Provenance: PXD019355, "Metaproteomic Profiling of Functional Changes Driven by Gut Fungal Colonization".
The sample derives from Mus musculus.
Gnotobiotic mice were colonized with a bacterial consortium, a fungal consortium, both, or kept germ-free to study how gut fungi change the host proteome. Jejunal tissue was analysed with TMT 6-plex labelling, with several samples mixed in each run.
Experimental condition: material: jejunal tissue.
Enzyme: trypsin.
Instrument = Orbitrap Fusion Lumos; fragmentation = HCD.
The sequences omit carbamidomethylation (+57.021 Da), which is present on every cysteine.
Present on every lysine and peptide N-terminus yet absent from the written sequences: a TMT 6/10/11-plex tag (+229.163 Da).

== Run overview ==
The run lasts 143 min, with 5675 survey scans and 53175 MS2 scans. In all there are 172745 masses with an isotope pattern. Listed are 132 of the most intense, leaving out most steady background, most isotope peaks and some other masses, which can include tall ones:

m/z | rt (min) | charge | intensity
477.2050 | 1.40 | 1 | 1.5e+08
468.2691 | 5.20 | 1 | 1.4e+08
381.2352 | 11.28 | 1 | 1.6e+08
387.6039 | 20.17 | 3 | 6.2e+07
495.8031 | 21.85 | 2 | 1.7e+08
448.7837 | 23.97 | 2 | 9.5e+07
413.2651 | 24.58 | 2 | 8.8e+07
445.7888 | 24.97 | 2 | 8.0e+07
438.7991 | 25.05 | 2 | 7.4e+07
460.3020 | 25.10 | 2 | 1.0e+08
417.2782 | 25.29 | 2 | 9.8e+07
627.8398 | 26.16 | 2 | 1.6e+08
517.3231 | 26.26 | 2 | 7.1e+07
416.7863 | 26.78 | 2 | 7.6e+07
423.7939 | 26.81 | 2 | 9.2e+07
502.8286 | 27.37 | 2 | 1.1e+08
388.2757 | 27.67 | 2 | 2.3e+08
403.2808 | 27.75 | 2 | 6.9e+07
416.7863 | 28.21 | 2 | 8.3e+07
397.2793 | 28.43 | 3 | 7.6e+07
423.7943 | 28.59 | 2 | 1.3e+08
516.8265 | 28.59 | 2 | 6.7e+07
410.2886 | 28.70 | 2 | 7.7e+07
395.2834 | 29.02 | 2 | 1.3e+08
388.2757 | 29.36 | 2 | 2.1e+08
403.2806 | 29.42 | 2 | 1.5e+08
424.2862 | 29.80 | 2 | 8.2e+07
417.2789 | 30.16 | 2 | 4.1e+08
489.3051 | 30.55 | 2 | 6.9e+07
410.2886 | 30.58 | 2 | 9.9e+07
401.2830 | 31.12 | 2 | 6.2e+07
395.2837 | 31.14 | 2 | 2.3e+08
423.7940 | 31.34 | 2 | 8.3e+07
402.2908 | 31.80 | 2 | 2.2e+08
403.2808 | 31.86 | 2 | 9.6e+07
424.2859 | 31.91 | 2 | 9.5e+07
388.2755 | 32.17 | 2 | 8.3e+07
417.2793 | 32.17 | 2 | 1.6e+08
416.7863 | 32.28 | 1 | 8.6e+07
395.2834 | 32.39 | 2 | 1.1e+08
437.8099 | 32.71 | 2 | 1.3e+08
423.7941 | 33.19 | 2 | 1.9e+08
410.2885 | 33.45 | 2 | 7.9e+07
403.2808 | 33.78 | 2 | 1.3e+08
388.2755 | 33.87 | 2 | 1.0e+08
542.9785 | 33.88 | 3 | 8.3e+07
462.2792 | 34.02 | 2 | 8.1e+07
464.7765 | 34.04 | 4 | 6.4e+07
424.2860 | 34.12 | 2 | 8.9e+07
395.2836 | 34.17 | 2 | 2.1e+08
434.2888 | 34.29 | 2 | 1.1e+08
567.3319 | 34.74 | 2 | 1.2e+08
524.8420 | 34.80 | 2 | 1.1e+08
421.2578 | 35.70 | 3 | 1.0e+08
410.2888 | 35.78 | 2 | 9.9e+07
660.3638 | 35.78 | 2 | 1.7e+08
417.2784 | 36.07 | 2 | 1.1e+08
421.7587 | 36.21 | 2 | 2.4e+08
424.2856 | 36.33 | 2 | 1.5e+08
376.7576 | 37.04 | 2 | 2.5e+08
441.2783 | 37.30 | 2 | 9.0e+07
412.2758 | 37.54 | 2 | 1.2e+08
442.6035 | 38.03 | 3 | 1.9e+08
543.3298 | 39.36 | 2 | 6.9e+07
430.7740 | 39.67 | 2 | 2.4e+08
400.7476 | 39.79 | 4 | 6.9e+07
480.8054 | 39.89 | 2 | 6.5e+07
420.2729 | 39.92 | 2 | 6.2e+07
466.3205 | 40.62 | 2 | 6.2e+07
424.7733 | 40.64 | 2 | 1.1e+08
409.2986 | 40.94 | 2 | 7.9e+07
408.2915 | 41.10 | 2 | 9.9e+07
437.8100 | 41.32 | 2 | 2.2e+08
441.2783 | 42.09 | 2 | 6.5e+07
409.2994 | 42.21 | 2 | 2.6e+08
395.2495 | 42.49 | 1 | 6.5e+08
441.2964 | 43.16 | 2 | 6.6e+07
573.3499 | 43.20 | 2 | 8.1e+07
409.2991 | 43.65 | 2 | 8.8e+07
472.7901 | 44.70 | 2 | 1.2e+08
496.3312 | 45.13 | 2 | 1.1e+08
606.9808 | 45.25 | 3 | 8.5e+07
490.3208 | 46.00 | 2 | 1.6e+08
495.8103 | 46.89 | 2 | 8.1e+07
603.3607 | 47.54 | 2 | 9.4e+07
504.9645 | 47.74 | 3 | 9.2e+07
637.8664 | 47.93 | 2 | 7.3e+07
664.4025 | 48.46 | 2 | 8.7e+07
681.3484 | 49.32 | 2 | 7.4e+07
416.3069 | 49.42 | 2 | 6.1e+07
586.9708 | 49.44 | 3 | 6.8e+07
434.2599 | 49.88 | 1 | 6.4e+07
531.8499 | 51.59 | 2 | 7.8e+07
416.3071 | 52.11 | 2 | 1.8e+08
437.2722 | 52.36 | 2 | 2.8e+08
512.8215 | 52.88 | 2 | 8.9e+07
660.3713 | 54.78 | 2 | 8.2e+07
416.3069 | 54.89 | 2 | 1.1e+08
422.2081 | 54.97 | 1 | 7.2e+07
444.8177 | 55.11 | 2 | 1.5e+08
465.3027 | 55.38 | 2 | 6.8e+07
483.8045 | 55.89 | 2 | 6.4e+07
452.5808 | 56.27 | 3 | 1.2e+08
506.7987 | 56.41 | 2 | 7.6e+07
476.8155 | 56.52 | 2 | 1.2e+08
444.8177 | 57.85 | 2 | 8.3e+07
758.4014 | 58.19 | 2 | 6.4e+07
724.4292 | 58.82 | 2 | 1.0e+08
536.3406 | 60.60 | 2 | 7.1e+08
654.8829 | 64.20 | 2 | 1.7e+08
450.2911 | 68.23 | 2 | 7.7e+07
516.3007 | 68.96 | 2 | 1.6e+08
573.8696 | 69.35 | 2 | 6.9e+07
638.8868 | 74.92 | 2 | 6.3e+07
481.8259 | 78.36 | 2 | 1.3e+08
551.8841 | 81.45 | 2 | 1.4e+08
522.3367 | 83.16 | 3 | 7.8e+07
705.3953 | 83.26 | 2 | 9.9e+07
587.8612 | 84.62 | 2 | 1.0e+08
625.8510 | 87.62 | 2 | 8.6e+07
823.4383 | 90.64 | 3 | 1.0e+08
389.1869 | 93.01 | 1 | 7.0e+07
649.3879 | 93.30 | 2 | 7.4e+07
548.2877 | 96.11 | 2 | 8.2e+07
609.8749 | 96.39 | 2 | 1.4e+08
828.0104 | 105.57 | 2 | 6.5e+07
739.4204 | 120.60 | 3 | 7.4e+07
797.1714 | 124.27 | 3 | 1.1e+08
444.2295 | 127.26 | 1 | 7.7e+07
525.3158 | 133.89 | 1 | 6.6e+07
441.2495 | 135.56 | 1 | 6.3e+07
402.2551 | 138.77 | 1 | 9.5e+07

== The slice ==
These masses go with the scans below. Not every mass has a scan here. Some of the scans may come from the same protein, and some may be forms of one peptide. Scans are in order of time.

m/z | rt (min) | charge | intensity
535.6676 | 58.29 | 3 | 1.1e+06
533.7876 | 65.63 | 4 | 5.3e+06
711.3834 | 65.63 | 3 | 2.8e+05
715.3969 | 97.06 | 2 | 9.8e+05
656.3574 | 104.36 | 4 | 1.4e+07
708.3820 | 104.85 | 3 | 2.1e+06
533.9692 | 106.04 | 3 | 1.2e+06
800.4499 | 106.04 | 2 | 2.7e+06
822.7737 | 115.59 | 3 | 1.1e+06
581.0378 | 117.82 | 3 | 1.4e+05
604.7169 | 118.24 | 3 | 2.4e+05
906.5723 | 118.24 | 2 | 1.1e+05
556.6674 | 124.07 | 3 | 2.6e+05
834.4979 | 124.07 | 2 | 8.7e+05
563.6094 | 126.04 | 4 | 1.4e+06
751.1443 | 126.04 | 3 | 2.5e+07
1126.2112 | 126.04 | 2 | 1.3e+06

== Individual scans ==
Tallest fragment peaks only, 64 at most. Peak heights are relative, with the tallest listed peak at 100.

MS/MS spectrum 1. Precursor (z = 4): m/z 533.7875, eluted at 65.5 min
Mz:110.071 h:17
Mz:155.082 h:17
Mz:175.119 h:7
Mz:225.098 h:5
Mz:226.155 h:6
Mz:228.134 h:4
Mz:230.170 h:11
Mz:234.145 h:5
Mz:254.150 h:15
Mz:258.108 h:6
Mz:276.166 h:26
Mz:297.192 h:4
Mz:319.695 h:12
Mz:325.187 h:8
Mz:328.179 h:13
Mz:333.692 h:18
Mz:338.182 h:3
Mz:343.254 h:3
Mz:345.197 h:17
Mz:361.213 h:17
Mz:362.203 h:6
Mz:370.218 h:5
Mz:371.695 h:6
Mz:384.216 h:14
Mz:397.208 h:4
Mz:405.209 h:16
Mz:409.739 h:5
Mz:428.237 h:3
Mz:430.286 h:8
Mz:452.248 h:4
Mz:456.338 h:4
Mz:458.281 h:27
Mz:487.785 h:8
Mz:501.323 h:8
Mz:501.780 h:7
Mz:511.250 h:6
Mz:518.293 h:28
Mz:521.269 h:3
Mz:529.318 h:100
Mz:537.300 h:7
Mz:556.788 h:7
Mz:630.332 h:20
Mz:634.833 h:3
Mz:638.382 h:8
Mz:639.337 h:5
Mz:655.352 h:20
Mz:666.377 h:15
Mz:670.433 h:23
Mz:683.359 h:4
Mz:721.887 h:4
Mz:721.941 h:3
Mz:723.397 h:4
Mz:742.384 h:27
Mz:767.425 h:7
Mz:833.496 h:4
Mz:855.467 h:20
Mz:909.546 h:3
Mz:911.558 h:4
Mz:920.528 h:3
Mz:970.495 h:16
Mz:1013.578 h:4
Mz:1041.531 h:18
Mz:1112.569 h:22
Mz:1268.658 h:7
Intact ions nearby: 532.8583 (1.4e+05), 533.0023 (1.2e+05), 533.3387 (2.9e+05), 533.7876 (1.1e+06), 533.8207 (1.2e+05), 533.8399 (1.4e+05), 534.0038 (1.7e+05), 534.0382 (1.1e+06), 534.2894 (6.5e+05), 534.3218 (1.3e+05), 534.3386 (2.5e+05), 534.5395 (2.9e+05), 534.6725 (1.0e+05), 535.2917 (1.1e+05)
Fragment annotation:
175.119	y1+
276.166	y2+
405.209	y3+
518.293	y4+
655.352	y5+
328.179	y5++
742.384	y6+
371.695	y6++
855.467	y7+
428.237	y7++
970.495	y8+
1041.531	y9+
521.269	y9++
1112.569	y10+
556.788	y10++
1268.658	y12+
634.833	y12++
683.359	y13++
345.197	b1+
458.281	b2+
529.318	b3+
666.377	b4+
333.692	b4++
767.425	b5+
384.216	b5++
639.337	b11++
452.248	b7-H2O++
501.780	b8-H2O++
537.300	b9-H2O++
630.332	b11-H2O++
430.286	a2+
501.323	a3+
638.382	a4+
155.082	int. PG
225.098	int. SH
228.134	int. GVA
254.150	int. PGV
258.108	int. AAD
325.187	int. PGVA
338.182	int. LSH
511.250	int. PGVAAD
110.071	Imm-H
230.170	cleaved tag
Potential peptides: {"DIAHTPGVAADLSHIETR": "99%"}
Source protein: Malate dehydrogenase, mitochondrial (Mdh2, P08249)

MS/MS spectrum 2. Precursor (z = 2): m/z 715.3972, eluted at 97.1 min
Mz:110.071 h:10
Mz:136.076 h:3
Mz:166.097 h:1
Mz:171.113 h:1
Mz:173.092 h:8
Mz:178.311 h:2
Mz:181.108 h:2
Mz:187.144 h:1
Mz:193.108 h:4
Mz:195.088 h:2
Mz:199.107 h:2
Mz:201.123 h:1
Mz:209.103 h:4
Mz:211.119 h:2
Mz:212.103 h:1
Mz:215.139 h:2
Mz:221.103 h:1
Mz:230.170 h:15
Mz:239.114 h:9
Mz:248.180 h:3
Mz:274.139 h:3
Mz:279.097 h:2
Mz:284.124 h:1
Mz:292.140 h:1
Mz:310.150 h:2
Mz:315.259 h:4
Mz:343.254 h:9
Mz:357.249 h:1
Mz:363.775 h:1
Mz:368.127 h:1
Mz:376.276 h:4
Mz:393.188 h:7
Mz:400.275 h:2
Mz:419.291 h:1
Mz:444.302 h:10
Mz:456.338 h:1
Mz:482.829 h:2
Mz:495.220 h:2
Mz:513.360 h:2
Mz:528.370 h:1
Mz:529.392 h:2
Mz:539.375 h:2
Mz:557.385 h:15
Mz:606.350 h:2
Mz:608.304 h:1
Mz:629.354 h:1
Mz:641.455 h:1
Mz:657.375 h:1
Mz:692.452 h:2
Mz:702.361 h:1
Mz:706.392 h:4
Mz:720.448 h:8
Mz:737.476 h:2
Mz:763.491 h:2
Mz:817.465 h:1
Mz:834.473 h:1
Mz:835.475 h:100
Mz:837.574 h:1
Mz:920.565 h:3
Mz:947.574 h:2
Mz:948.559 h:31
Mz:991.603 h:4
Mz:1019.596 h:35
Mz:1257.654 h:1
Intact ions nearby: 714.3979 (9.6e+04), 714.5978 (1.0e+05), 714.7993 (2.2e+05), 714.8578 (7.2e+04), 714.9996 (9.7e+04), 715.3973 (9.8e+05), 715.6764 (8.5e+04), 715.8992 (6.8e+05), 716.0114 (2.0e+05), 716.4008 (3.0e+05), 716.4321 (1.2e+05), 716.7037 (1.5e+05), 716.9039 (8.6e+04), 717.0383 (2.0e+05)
Fragment annotation:
173.092	y2+
274.139	y3+
343.254	b1+
444.302	b2+
557.385	b3+
720.448	b4+
835.475	b5+
948.559	b6+
1019.596	b7+
629.354	b9++
393.188	y4-H2O+
539.375	b3-H2O+
817.465	b5-H2O+
315.259	a1+
529.392	a3+
692.452	a4+
920.565	a6+
991.603	a7+
706.392	prec-H2O++
171.113	int. TP-CO
181.108	int. AH-CO
187.144	int. TL-CO
199.107	int. TP
209.103	int. AH
211.119	int. HT-CO
215.139	int. TL
221.103	int. HT-H2O
239.114	int. HT
279.097	int. YD
292.140	int. AHT-H2O
310.150	int. AHT
110.071	Imm-H
136.076	Imm-Y
230.170	cleaved tag
Potential peptides: {"LTLYDIAHTPG": "99%"}
Source protein: Malate dehydrogenase, mitochondrial (Mdh2, P08249)

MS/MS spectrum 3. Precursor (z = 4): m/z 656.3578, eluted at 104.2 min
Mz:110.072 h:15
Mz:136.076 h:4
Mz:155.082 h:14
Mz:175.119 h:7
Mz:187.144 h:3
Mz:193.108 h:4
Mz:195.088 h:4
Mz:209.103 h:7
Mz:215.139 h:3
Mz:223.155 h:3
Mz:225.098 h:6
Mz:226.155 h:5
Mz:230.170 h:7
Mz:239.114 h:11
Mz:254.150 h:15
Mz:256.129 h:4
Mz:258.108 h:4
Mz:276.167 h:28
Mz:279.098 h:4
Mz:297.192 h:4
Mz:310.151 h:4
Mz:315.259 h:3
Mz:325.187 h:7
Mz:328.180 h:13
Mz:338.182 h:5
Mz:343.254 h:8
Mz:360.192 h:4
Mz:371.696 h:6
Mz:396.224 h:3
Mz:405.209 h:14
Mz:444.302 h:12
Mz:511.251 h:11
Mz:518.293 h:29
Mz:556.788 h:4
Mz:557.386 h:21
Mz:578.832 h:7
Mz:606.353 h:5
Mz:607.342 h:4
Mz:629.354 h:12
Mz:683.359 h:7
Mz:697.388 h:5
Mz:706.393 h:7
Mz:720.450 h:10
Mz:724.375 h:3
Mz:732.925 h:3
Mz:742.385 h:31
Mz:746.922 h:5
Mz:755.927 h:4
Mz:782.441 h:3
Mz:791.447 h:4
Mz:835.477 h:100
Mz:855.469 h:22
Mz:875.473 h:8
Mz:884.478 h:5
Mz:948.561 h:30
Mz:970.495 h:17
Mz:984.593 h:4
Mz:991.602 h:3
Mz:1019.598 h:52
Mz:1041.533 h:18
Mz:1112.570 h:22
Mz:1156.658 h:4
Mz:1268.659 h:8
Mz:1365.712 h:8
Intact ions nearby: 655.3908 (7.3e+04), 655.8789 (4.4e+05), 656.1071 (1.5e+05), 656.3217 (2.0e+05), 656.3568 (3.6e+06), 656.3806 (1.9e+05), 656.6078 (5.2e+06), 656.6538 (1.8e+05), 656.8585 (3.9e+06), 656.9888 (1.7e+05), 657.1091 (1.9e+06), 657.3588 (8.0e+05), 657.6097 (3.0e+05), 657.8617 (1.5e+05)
Against scan 1, this peptide measures about 490.28 Da heavier. Recurring here: scan 1's y6++, y7+, y8+, y9+, y10+, y10++, y12+ and y13++. Moved by the same mass, divided by the ion's charge: that scan's b1+ to 835.477 (b5+ here), b2+ to 948.561 (b6+ here), b3+ to 1019.598 (b7+ here), b4+ to 1156.658 (b8+ here), b4++ to 578.832 (b8++ here).
Fragment annotation:
175.119	y1+
276.167	y2+
405.209	y3+
518.293	y4+
328.180	y5++
742.385	y6+
371.696	y6++
855.469	y7+
970.495	y8+
1041.533	y9+
1112.570	y10+
556.788	y10++
1268.659	y12+
1365.712	y13+
683.359	y13++
343.254	b1+
444.302	b2+
557.386	b3+
720.450	b4+
835.477	b5+
948.561	b6+
1019.598	b7+
1156.658	b8+
578.832	b8++
629.354	b9++
706.393	b11++
755.927	b12++
791.447	b13++
884.478	b15++
724.375	y6-H2O+
697.388	b11-H2O++
746.922	b12-H2O++
782.441	b13-H2O++
875.473	b15-H2O++
315.259	a1+
991.602	a7+
155.082	int. PG
187.144	int. TL-CO
209.103	int. AH
215.139	int. TL
225.098	int. SH
239.114	int. HT
254.150	int. PGV
256.129	int. TPG
258.108	int. AAD
279.098	int. YD
310.151	int. AHT
325.187	int. PGVA
338.182	int. LSH
396.224	int. PGVAA
511.251	int. PGVAAD
110.072	Imm-H
136.076	Imm-Y
230.170	cleaved tag
Potential peptides: {"LTLYDIAHTPGVAADLSHIETR": "99%"}
Source protein: Malate dehydrogenase, mitochondrial (Mdh2, P08249)

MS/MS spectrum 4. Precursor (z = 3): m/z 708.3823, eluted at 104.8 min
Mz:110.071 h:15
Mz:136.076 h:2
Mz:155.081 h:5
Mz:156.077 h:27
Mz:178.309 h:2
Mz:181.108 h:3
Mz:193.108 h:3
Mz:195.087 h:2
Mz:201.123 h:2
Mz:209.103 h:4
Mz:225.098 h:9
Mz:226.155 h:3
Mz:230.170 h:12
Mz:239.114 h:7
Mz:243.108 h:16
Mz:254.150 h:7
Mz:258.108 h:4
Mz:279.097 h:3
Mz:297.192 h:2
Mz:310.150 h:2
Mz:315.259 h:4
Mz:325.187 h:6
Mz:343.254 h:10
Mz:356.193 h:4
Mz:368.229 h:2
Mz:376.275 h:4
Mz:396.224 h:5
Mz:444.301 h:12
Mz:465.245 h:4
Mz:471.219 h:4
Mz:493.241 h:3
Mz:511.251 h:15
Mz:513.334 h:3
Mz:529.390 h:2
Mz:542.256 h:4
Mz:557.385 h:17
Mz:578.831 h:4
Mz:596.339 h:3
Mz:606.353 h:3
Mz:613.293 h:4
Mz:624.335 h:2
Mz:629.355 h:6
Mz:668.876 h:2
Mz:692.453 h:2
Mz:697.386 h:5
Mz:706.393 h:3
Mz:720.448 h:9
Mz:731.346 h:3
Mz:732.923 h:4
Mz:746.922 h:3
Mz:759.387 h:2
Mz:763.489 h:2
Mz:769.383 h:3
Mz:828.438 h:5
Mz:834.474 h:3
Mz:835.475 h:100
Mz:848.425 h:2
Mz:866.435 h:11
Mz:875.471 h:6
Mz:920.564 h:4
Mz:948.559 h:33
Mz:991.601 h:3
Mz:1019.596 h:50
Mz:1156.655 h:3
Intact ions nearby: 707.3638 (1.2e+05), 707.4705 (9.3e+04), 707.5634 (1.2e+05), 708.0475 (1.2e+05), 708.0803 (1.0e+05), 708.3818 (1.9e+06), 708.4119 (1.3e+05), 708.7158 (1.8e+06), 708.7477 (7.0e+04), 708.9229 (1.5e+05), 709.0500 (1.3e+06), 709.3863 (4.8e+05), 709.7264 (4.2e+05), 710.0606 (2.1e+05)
Compared with scan 3, the neutral mass is about 499.28 Da lighter. Shared peaks include that scan's b4+, b5+, b6+, b7+, b8+, b8++, b9++ and b11++. Shifted by that mass: scan 3's y6+ to 243.108 (y2+ here), y7+ to 356.193 (y3+ here), y8+ to 471.219 (y4+ here), y9+ to 542.256 (y5+ here), y10+ to 613.293 (y6+ here).
Fragment annotation:
156.077	y1+
243.108	y2+
356.193	y3+
471.219	y4+
542.256	y5+
613.293	y6+
769.383	y8+
866.435	y9+
343.254	b1+
444.301	b2+
557.385	b3+
720.448	b4+
835.475	b5+
948.559	b6+
1019.596	b7+
1156.655	b8+
578.831	b8++
629.355	b9++
706.393	b11++
225.098	y2-H2O+
848.425	y9-H2O+
668.876	b10-H2O++
697.386	b11-H2O++
746.922	b12-H2O++
875.471	b15-H2O++
315.259	a1+
529.390	a3+
692.453	a4+
920.564	a6+
991.601	a7+
155.081	int. PG
181.108	int. AH-CO
201.123	int. LS
209.103	int. AH
239.114	int. HT
254.150	int. PGV
258.108	int. AAD
279.097	int. YD
310.150	int. AHT
325.187	int. PGVA
396.224	int. PGVAA
511.251	int. PGVAAD
110.071	Imm-H
136.076	Imm-Y
230.170	cleaved tag
Potential peptides: {"LTLYDIAHTPGVAADLSH": "99%"}
Source protein: Malate dehydrogenase, mitochondrial (Mdh2, P08249)

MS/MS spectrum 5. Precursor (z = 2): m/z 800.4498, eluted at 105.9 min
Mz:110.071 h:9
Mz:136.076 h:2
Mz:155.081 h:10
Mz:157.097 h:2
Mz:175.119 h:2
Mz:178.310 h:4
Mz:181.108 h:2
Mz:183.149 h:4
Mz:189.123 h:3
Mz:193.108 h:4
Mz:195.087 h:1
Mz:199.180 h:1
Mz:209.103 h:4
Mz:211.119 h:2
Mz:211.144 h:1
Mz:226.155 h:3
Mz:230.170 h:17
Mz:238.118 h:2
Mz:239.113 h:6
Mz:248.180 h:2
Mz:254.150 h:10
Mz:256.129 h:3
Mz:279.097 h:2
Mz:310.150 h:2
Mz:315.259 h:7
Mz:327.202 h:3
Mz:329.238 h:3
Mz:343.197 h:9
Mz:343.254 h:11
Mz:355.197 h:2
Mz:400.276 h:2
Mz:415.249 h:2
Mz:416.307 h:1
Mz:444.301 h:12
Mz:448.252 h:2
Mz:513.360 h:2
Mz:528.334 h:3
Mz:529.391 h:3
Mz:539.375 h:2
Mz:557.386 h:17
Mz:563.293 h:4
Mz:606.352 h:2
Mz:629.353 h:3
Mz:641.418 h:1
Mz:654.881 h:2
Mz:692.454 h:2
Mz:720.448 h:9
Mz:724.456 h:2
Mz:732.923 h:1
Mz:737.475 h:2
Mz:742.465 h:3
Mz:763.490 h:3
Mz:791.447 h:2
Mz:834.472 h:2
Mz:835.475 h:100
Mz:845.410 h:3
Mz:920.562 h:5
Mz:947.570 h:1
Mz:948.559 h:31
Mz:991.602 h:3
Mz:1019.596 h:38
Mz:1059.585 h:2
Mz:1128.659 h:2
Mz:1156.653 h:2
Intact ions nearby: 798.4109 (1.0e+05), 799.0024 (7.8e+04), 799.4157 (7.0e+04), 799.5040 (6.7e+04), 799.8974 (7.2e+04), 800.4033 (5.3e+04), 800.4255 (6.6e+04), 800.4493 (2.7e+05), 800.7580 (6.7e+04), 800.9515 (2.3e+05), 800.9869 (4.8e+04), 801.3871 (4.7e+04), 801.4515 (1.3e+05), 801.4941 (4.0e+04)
Against scan 2, this peptide measures about 170.11 Da heavier. Recurring here: that scan's b1+, b2+, b3+, b4+, b5+, b6+, b7+ and b9++. Moved by the same mass: scan 2's y2+ to 343.197 (y4+ here).
Fragment annotation:
189.123	y2+
343.197	y4+
343.254	b1+
444.301	b2+
557.386	b3+
720.448	b4+
835.475	b5+
948.559	b6+
1019.596	b7+
1156.653	b8+
629.353	b9++
563.293	y6-H2O+
539.375	b3-H2O+
315.259	a1+
416.307	a2+
529.391	a3+
692.454	a4+
920.562	a6+
991.602	a7+
1128.659	a8+
791.447	prec-H2O++
155.081	int. PG
157.097	int. GV
181.108	int. AH-CO
209.103	int. AH
211.119	int. HT-CO
238.118	int. TPG-H2O
239.113	int. HT
254.150	int. PGV
256.129	int. TPG
279.097	int. YD
310.150	int. AHT
355.197	int. TPGV
110.071	Imm-H
136.076	Imm-Y
230.170	cleaved tag
Potential peptides: {"LTLYDIAHTPGVA": "99%"}
Source protein: Malate dehydrogenase, mitochondrial (Mdh2, P08249)

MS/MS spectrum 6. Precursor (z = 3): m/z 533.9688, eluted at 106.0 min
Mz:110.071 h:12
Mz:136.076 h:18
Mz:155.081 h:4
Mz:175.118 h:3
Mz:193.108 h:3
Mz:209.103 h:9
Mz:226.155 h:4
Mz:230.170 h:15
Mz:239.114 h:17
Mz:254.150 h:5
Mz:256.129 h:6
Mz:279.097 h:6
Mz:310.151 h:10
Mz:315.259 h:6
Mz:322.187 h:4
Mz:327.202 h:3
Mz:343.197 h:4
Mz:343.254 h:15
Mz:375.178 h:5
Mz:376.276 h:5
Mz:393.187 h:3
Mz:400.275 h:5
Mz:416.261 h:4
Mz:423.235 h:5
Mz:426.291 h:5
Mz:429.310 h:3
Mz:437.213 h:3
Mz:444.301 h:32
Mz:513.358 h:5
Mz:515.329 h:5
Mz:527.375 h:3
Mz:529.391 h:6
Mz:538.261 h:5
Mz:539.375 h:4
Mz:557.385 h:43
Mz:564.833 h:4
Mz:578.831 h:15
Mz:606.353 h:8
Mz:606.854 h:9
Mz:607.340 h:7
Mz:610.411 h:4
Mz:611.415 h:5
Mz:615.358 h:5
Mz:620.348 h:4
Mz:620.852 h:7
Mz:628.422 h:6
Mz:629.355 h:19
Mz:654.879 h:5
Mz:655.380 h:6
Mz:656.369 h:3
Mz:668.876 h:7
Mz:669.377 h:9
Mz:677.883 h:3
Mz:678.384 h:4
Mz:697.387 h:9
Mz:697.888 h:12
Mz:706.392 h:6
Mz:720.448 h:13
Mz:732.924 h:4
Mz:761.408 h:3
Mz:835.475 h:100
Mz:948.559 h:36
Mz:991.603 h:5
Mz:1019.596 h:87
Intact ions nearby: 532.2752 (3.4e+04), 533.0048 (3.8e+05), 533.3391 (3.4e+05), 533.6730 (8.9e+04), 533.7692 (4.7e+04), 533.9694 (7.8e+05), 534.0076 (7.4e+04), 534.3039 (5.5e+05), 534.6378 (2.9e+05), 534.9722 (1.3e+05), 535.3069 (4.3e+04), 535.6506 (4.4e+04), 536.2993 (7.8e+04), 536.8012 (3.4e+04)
The same neutral mass as scan 5, in a different charge state and at about the same time. Recurring here: scan 5's b2+, b3+, b4+, b5+, b6+, b7+, b9++ and y4+.
Fragment annotation:
343.197	y4+
343.254	b1+
444.301	b2+
557.385	b3+
720.448	b4+
835.475	b5+
948.559	b6+
1019.596	b7+
578.831	b8++
629.355	b9++
677.883	b10++
706.392	b11++
426.291	b2-H2O+
539.375	b3-H2O+
620.348	b9-H2O++
668.876	b10-H2O++
697.387	b11-H2O++
315.259	a1+
529.391	a3+
991.603	a7+
155.081	int. PG
209.103	int. AH
239.114	int. HT
254.150	int. PGV
256.129	int. TPG
279.097	int. YD
310.151	int. AHT
322.187	int. IAH
393.187	int. HTPG
423.235	int. IAHT
437.213	int. DIAH
110.071	Imm-H
136.076	Imm-Y
230.170	cleaved tag
669.377	b10-H2O++ iso1
678.384	b10++ iso1
697.888	b11-H2O++ iso1
Potential peptides: {"LTLYDIAHTPGVA": "99%"}
Source protein: Malate dehydrogenase, mitochondrial (Mdh2, P08249)

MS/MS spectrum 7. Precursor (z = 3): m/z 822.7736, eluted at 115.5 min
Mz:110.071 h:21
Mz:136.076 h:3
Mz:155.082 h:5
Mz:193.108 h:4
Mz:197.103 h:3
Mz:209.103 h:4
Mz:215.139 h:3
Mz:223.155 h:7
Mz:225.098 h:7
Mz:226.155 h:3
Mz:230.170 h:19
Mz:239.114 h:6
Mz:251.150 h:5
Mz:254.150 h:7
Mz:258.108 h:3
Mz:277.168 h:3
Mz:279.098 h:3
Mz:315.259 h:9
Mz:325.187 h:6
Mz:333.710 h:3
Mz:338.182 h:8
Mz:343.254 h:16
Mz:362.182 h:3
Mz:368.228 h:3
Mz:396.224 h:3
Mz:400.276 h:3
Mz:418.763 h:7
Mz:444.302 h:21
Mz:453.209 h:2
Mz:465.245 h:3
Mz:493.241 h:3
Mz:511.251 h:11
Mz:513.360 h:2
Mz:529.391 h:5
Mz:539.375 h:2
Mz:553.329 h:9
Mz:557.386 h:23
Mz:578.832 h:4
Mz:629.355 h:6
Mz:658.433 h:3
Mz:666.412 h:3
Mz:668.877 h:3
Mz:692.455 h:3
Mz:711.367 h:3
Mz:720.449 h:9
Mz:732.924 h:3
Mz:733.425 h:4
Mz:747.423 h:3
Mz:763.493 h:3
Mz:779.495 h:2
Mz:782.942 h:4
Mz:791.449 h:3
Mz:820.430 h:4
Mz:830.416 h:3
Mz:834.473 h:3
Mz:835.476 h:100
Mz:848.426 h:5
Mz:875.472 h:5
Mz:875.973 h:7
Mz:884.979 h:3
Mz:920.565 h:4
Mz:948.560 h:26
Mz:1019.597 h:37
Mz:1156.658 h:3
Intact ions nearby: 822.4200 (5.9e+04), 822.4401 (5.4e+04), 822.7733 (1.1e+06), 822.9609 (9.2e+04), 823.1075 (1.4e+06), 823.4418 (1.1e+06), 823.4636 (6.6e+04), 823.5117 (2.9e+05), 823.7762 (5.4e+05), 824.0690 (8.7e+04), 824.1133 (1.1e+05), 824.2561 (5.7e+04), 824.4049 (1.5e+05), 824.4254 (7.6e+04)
Compared with scan 3, the neutral mass is about 156.10 Da lighter. The peaks in common include that scan's b4+, b5+, b6+, b7+, b8+, b8++, b9++ and b13++.
Fragment annotation:
343.254	b1+
444.302	b2+
557.386	b3+
720.449	b4+
835.476	b5+
948.560	b6+
1019.597	b7+
1156.658	b8+
578.832	b8++
629.355	b9++
791.449	b13++
539.375	b3-H2O+
668.877	b10-H2O++
875.472	b15-H2O++
315.259	a1+
529.391	a3+
692.455	a4+
920.565	a6+
155.082	int. PG
197.103	int. SH-CO
209.103	int. AH
215.139	int. TL
223.155	int. HI-CO
225.098	int. SH
239.114	int. HT
251.150	int. HI
254.150	int. PGV
258.108	int. AAD
279.098	int. YD
325.187	int. PGVA
338.182	int. LSH
396.224	int. PGVAA
453.209	int. DLSH
511.251	int. PGVAAD
110.071	Imm-H
136.076	Imm-Y
230.170	cleaved tag
875.973	b15-H2O++ iso1
Potential peptides: {"LTLYDIAHTPGVAADLSHIET": "99%"}
Source protein: Malate dehydrogenase, mitochondrial (Mdh2, P08249)

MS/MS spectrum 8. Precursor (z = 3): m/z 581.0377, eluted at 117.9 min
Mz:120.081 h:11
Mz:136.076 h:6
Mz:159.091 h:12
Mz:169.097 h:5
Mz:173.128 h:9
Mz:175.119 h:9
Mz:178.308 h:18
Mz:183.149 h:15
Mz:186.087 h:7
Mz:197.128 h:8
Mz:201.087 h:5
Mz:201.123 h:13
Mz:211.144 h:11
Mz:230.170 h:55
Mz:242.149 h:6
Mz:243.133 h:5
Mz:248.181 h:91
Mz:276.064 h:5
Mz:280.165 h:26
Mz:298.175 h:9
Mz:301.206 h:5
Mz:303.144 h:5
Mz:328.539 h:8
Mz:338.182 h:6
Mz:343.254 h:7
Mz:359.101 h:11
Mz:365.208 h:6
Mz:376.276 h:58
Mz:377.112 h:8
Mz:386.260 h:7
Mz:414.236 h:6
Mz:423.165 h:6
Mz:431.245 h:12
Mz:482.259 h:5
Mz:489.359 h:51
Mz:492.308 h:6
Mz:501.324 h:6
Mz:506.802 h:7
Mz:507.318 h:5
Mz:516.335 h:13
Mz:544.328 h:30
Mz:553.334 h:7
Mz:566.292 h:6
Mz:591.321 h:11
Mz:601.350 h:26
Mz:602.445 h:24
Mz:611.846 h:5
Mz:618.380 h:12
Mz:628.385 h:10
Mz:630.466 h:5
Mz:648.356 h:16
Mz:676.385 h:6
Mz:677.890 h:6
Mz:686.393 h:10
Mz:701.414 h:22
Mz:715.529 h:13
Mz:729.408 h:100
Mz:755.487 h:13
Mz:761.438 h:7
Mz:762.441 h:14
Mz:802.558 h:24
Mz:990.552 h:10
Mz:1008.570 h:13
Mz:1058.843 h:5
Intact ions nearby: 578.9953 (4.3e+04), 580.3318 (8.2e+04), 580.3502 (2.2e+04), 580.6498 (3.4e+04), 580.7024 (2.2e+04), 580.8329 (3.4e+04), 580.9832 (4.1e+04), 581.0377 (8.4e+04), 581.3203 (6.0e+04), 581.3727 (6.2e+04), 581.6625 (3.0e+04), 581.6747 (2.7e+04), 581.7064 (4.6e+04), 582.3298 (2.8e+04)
Fragment annotation:
376.276	y1+
489.359	y2+
602.445	y3+
715.529	y4+
802.558	y5+
431.245	b3+
544.328	b4+
601.350	b5+
729.408	b6+
1008.570	b9-H2O+
516.335	a4+
701.414	a6+
280.165	int. PLS-H2O
298.175	int. PLS
230.170	cleaved tag
Potential peptides: {"SGGIGQPLSLLLK": "99%"}
Source protein: Malate dehydrogenase, mitochondrial (Mdh2, P08249)

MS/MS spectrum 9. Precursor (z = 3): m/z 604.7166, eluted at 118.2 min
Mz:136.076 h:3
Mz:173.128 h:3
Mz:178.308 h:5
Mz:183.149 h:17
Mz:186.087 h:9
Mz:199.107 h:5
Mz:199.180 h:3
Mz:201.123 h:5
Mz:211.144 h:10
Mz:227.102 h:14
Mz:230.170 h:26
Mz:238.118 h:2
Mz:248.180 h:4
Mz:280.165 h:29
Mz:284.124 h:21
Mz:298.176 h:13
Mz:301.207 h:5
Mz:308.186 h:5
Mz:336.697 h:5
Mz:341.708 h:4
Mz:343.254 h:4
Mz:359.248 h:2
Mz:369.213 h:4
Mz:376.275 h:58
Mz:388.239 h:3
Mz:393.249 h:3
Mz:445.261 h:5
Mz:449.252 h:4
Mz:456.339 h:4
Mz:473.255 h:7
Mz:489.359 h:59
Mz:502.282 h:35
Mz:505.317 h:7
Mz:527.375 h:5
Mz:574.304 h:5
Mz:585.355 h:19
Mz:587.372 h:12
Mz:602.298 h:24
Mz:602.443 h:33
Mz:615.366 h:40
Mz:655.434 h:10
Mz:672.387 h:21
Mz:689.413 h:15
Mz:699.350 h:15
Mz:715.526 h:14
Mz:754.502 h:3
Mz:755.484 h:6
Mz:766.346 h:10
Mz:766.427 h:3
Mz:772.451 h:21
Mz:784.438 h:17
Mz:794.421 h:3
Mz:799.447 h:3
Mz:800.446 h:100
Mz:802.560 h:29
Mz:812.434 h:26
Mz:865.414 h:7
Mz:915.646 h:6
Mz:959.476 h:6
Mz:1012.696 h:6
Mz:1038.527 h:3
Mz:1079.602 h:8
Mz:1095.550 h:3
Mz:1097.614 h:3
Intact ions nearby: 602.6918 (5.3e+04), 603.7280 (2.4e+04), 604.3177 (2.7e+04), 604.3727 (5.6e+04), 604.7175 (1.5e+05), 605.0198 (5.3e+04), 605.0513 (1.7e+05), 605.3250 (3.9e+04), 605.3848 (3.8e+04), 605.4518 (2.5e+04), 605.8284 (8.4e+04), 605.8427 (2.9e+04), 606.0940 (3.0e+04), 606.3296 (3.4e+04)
Relative to scan 8, the neutral mass is about 71.04 Da heavier. The peaks in common include scan 8's y1+, y2+, y3+, y4+ and y5+. Moved by the same mass: scan 8's b3+ to 502.282 (b4+ here), b4+ to 615.366 (b5+ here), b5+ to 672.387 (b6+ here), b6+ to 800.446 (b7+ here).
Fragment annotation:
376.275	y1+
489.359	y2+
602.443	y3+
715.526	y4+
802.560	y5+
915.646	y6+
1012.696	y7+
301.207	b1+
388.239	b2+
445.261	b3+
502.282	b4+
615.366	b5+
672.387	b6+
800.446	b7+
1097.614	b10+
359.248	y1-NH3+
1079.602	b10-H2O+
587.372	a5+
772.451	a7+
173.128	int. LS-CO
183.149	int. PL-CO
186.087	int. GQ
201.123	int. LS
211.144	int. PL
280.165	int. PLS-H2O
298.176	int. PLS
230.170	cleaved tag
Potential peptides: {"ASGGIGQPLSLLLK": "99%"}
Source protein: Malate dehydrogenase, mitochondrial (Mdh2, P08249)

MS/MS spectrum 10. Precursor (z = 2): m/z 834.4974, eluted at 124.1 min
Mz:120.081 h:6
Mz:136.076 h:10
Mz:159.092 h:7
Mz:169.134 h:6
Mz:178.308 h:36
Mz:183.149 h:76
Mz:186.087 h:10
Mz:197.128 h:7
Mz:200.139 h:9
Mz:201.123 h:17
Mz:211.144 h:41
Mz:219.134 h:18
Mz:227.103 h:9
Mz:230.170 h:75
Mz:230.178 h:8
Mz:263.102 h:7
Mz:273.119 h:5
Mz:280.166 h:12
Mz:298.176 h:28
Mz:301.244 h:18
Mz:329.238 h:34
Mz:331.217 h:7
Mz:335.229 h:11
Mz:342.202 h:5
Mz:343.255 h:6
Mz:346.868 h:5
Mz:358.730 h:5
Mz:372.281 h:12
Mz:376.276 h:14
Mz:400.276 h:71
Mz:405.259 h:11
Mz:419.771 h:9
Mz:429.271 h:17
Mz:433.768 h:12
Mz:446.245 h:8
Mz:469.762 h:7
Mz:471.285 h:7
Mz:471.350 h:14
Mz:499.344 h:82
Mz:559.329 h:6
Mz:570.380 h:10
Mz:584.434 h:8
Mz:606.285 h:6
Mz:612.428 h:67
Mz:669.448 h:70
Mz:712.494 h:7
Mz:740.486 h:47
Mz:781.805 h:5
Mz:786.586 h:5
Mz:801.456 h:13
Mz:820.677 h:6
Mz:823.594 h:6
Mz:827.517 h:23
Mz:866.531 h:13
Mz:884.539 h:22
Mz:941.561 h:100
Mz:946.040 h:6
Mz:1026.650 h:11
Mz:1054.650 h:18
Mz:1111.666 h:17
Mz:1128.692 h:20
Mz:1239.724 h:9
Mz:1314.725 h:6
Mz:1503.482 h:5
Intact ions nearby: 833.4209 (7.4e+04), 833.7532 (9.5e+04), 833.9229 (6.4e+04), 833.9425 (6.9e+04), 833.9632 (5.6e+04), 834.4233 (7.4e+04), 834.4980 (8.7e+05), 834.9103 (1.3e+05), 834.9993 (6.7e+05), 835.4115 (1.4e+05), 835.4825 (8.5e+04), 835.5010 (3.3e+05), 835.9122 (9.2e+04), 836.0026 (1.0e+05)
Fragment annotation:
219.134	y2+
429.271	y4+
329.238	b1+
400.276	b2+
499.344	b3+
612.428	b4+
669.448	b5+
740.486	b6+
827.517	b7+
884.539	b8+
941.561	b9+
1054.650	b10+
1111.666	b11+
1239.724	b12+
201.123	y2-H2O+
866.531	b8-H2O+
301.244	a1+
372.281	a2+
471.350	a3+
584.434	a4+
712.494	a6+
1026.650	a10+
183.149	int. PL-CO
186.087	int. GQ
211.144	int. PL
273.119	int. GASG
280.166	int. PLS-H2O
298.176	int. PLS
230.170	cleaved tag
Potential peptides: {"VAVLGASGGIGQPLSL": "99%"}
Source protein: Malate dehydrogenase, mitochondrial (Mdh2, P08249)

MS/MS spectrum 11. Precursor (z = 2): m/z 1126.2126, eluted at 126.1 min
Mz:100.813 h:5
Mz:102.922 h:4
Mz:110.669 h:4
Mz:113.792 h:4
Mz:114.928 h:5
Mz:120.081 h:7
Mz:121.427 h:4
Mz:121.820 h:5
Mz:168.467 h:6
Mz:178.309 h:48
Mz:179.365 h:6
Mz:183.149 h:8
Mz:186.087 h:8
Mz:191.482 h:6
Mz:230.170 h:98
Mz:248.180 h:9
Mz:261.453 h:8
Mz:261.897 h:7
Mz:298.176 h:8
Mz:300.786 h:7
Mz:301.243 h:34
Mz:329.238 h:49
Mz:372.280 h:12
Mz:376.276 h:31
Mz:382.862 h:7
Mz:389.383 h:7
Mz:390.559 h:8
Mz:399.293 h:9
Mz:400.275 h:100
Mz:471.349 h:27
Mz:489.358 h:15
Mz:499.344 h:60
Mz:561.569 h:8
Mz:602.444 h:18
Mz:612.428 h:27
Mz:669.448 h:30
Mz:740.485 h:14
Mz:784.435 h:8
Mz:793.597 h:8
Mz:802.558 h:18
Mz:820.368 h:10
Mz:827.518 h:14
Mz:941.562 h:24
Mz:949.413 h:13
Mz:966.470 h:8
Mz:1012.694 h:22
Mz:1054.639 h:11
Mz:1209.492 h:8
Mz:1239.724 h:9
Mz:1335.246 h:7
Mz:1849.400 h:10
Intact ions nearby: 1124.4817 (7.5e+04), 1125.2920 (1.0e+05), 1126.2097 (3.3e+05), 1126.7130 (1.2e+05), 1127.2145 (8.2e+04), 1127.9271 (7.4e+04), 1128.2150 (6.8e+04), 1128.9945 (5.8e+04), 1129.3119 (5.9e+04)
Compared with scan 9, the neutral mass is about 439.28 Da heavier. Shared peaks include that scan's y1+, y2+, y3+, y5+ and y7+. Shifted by that mass: that scan's b1+ to 740.485 (b6+ here), b2+ to 827.518 (b7+ here), b4+ to 941.562 (b9+ here), b5+ to 1054.639 (b10+ here), b7+ to 1239.724 (b12+ here).
Fragment annotation:
376.276	y1+
489.358	y2+
602.444	y3+
802.558	y5+
1012.694	y7+
329.238	b1+
400.275	b2+
499.344	b3+
612.428	b4+
669.448	b5+
740.485	b6+
827.518	b7+
941.562	b9+
1054.639	b10+
1239.724	b12+
301.243	a1+
372.280	a2+
471.349	a3+
186.087	int. GQ
298.176	int. PLS
230.170	cleaved tag
Potential peptides: {"VAVLGASGGIGQPLSLLLK": "99%"}
Source protein: Malate dehydrogenase, mitochondrial (Mdh2, P08249)

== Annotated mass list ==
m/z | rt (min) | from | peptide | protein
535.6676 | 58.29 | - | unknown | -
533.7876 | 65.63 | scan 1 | DIAHTPGVAADLSHIETR | Mdh2
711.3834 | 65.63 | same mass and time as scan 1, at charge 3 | DIAHTPGVAADLSHIETR | Mdh2
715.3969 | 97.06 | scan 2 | LTLYDIAHTPG | Mdh2
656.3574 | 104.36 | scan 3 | LTLYDIAHTPGVAADLSHIETR | Mdh2
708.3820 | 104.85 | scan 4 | LTLYDIAHTPGVAADLSH | Mdh2
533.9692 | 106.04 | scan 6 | LTLYDIAHTPGVA | Mdh2
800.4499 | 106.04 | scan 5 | LTLYDIAHTPGVA | Mdh2
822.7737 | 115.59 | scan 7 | LTLYDIAHTPGVAADLSHIET | Mdh2
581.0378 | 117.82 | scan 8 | SGGIGQPLSLLLK | Mdh2
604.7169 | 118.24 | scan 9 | ASGGIGQPLSLLLK | Mdh2
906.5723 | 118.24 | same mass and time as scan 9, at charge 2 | ASGGIGQPLSLLLK | Mdh2
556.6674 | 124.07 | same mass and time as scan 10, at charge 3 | VAVLGASGGIGQPLSL | Mdh2
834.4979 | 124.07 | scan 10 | VAVLGASGGIGQPLSL | Mdh2
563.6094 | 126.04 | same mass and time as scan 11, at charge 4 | VAVLGASGGIGQPLSLLLK | Mdh2
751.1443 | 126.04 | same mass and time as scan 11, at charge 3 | VAVLGASGGIGQPLSLLLK | Mdh2
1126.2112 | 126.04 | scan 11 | VAVLGASGGIGQPLSLLLK | Mdh2

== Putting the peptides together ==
- Scans 1, 2, 3, 4, 5, 6, 7, 8, 9, 10 and 11: 10 peptides of Malate dehydrogenase, mitochondrial (Mdh2, P08249). These scans cover residues 27-45 and 53-74 of its 338 residues.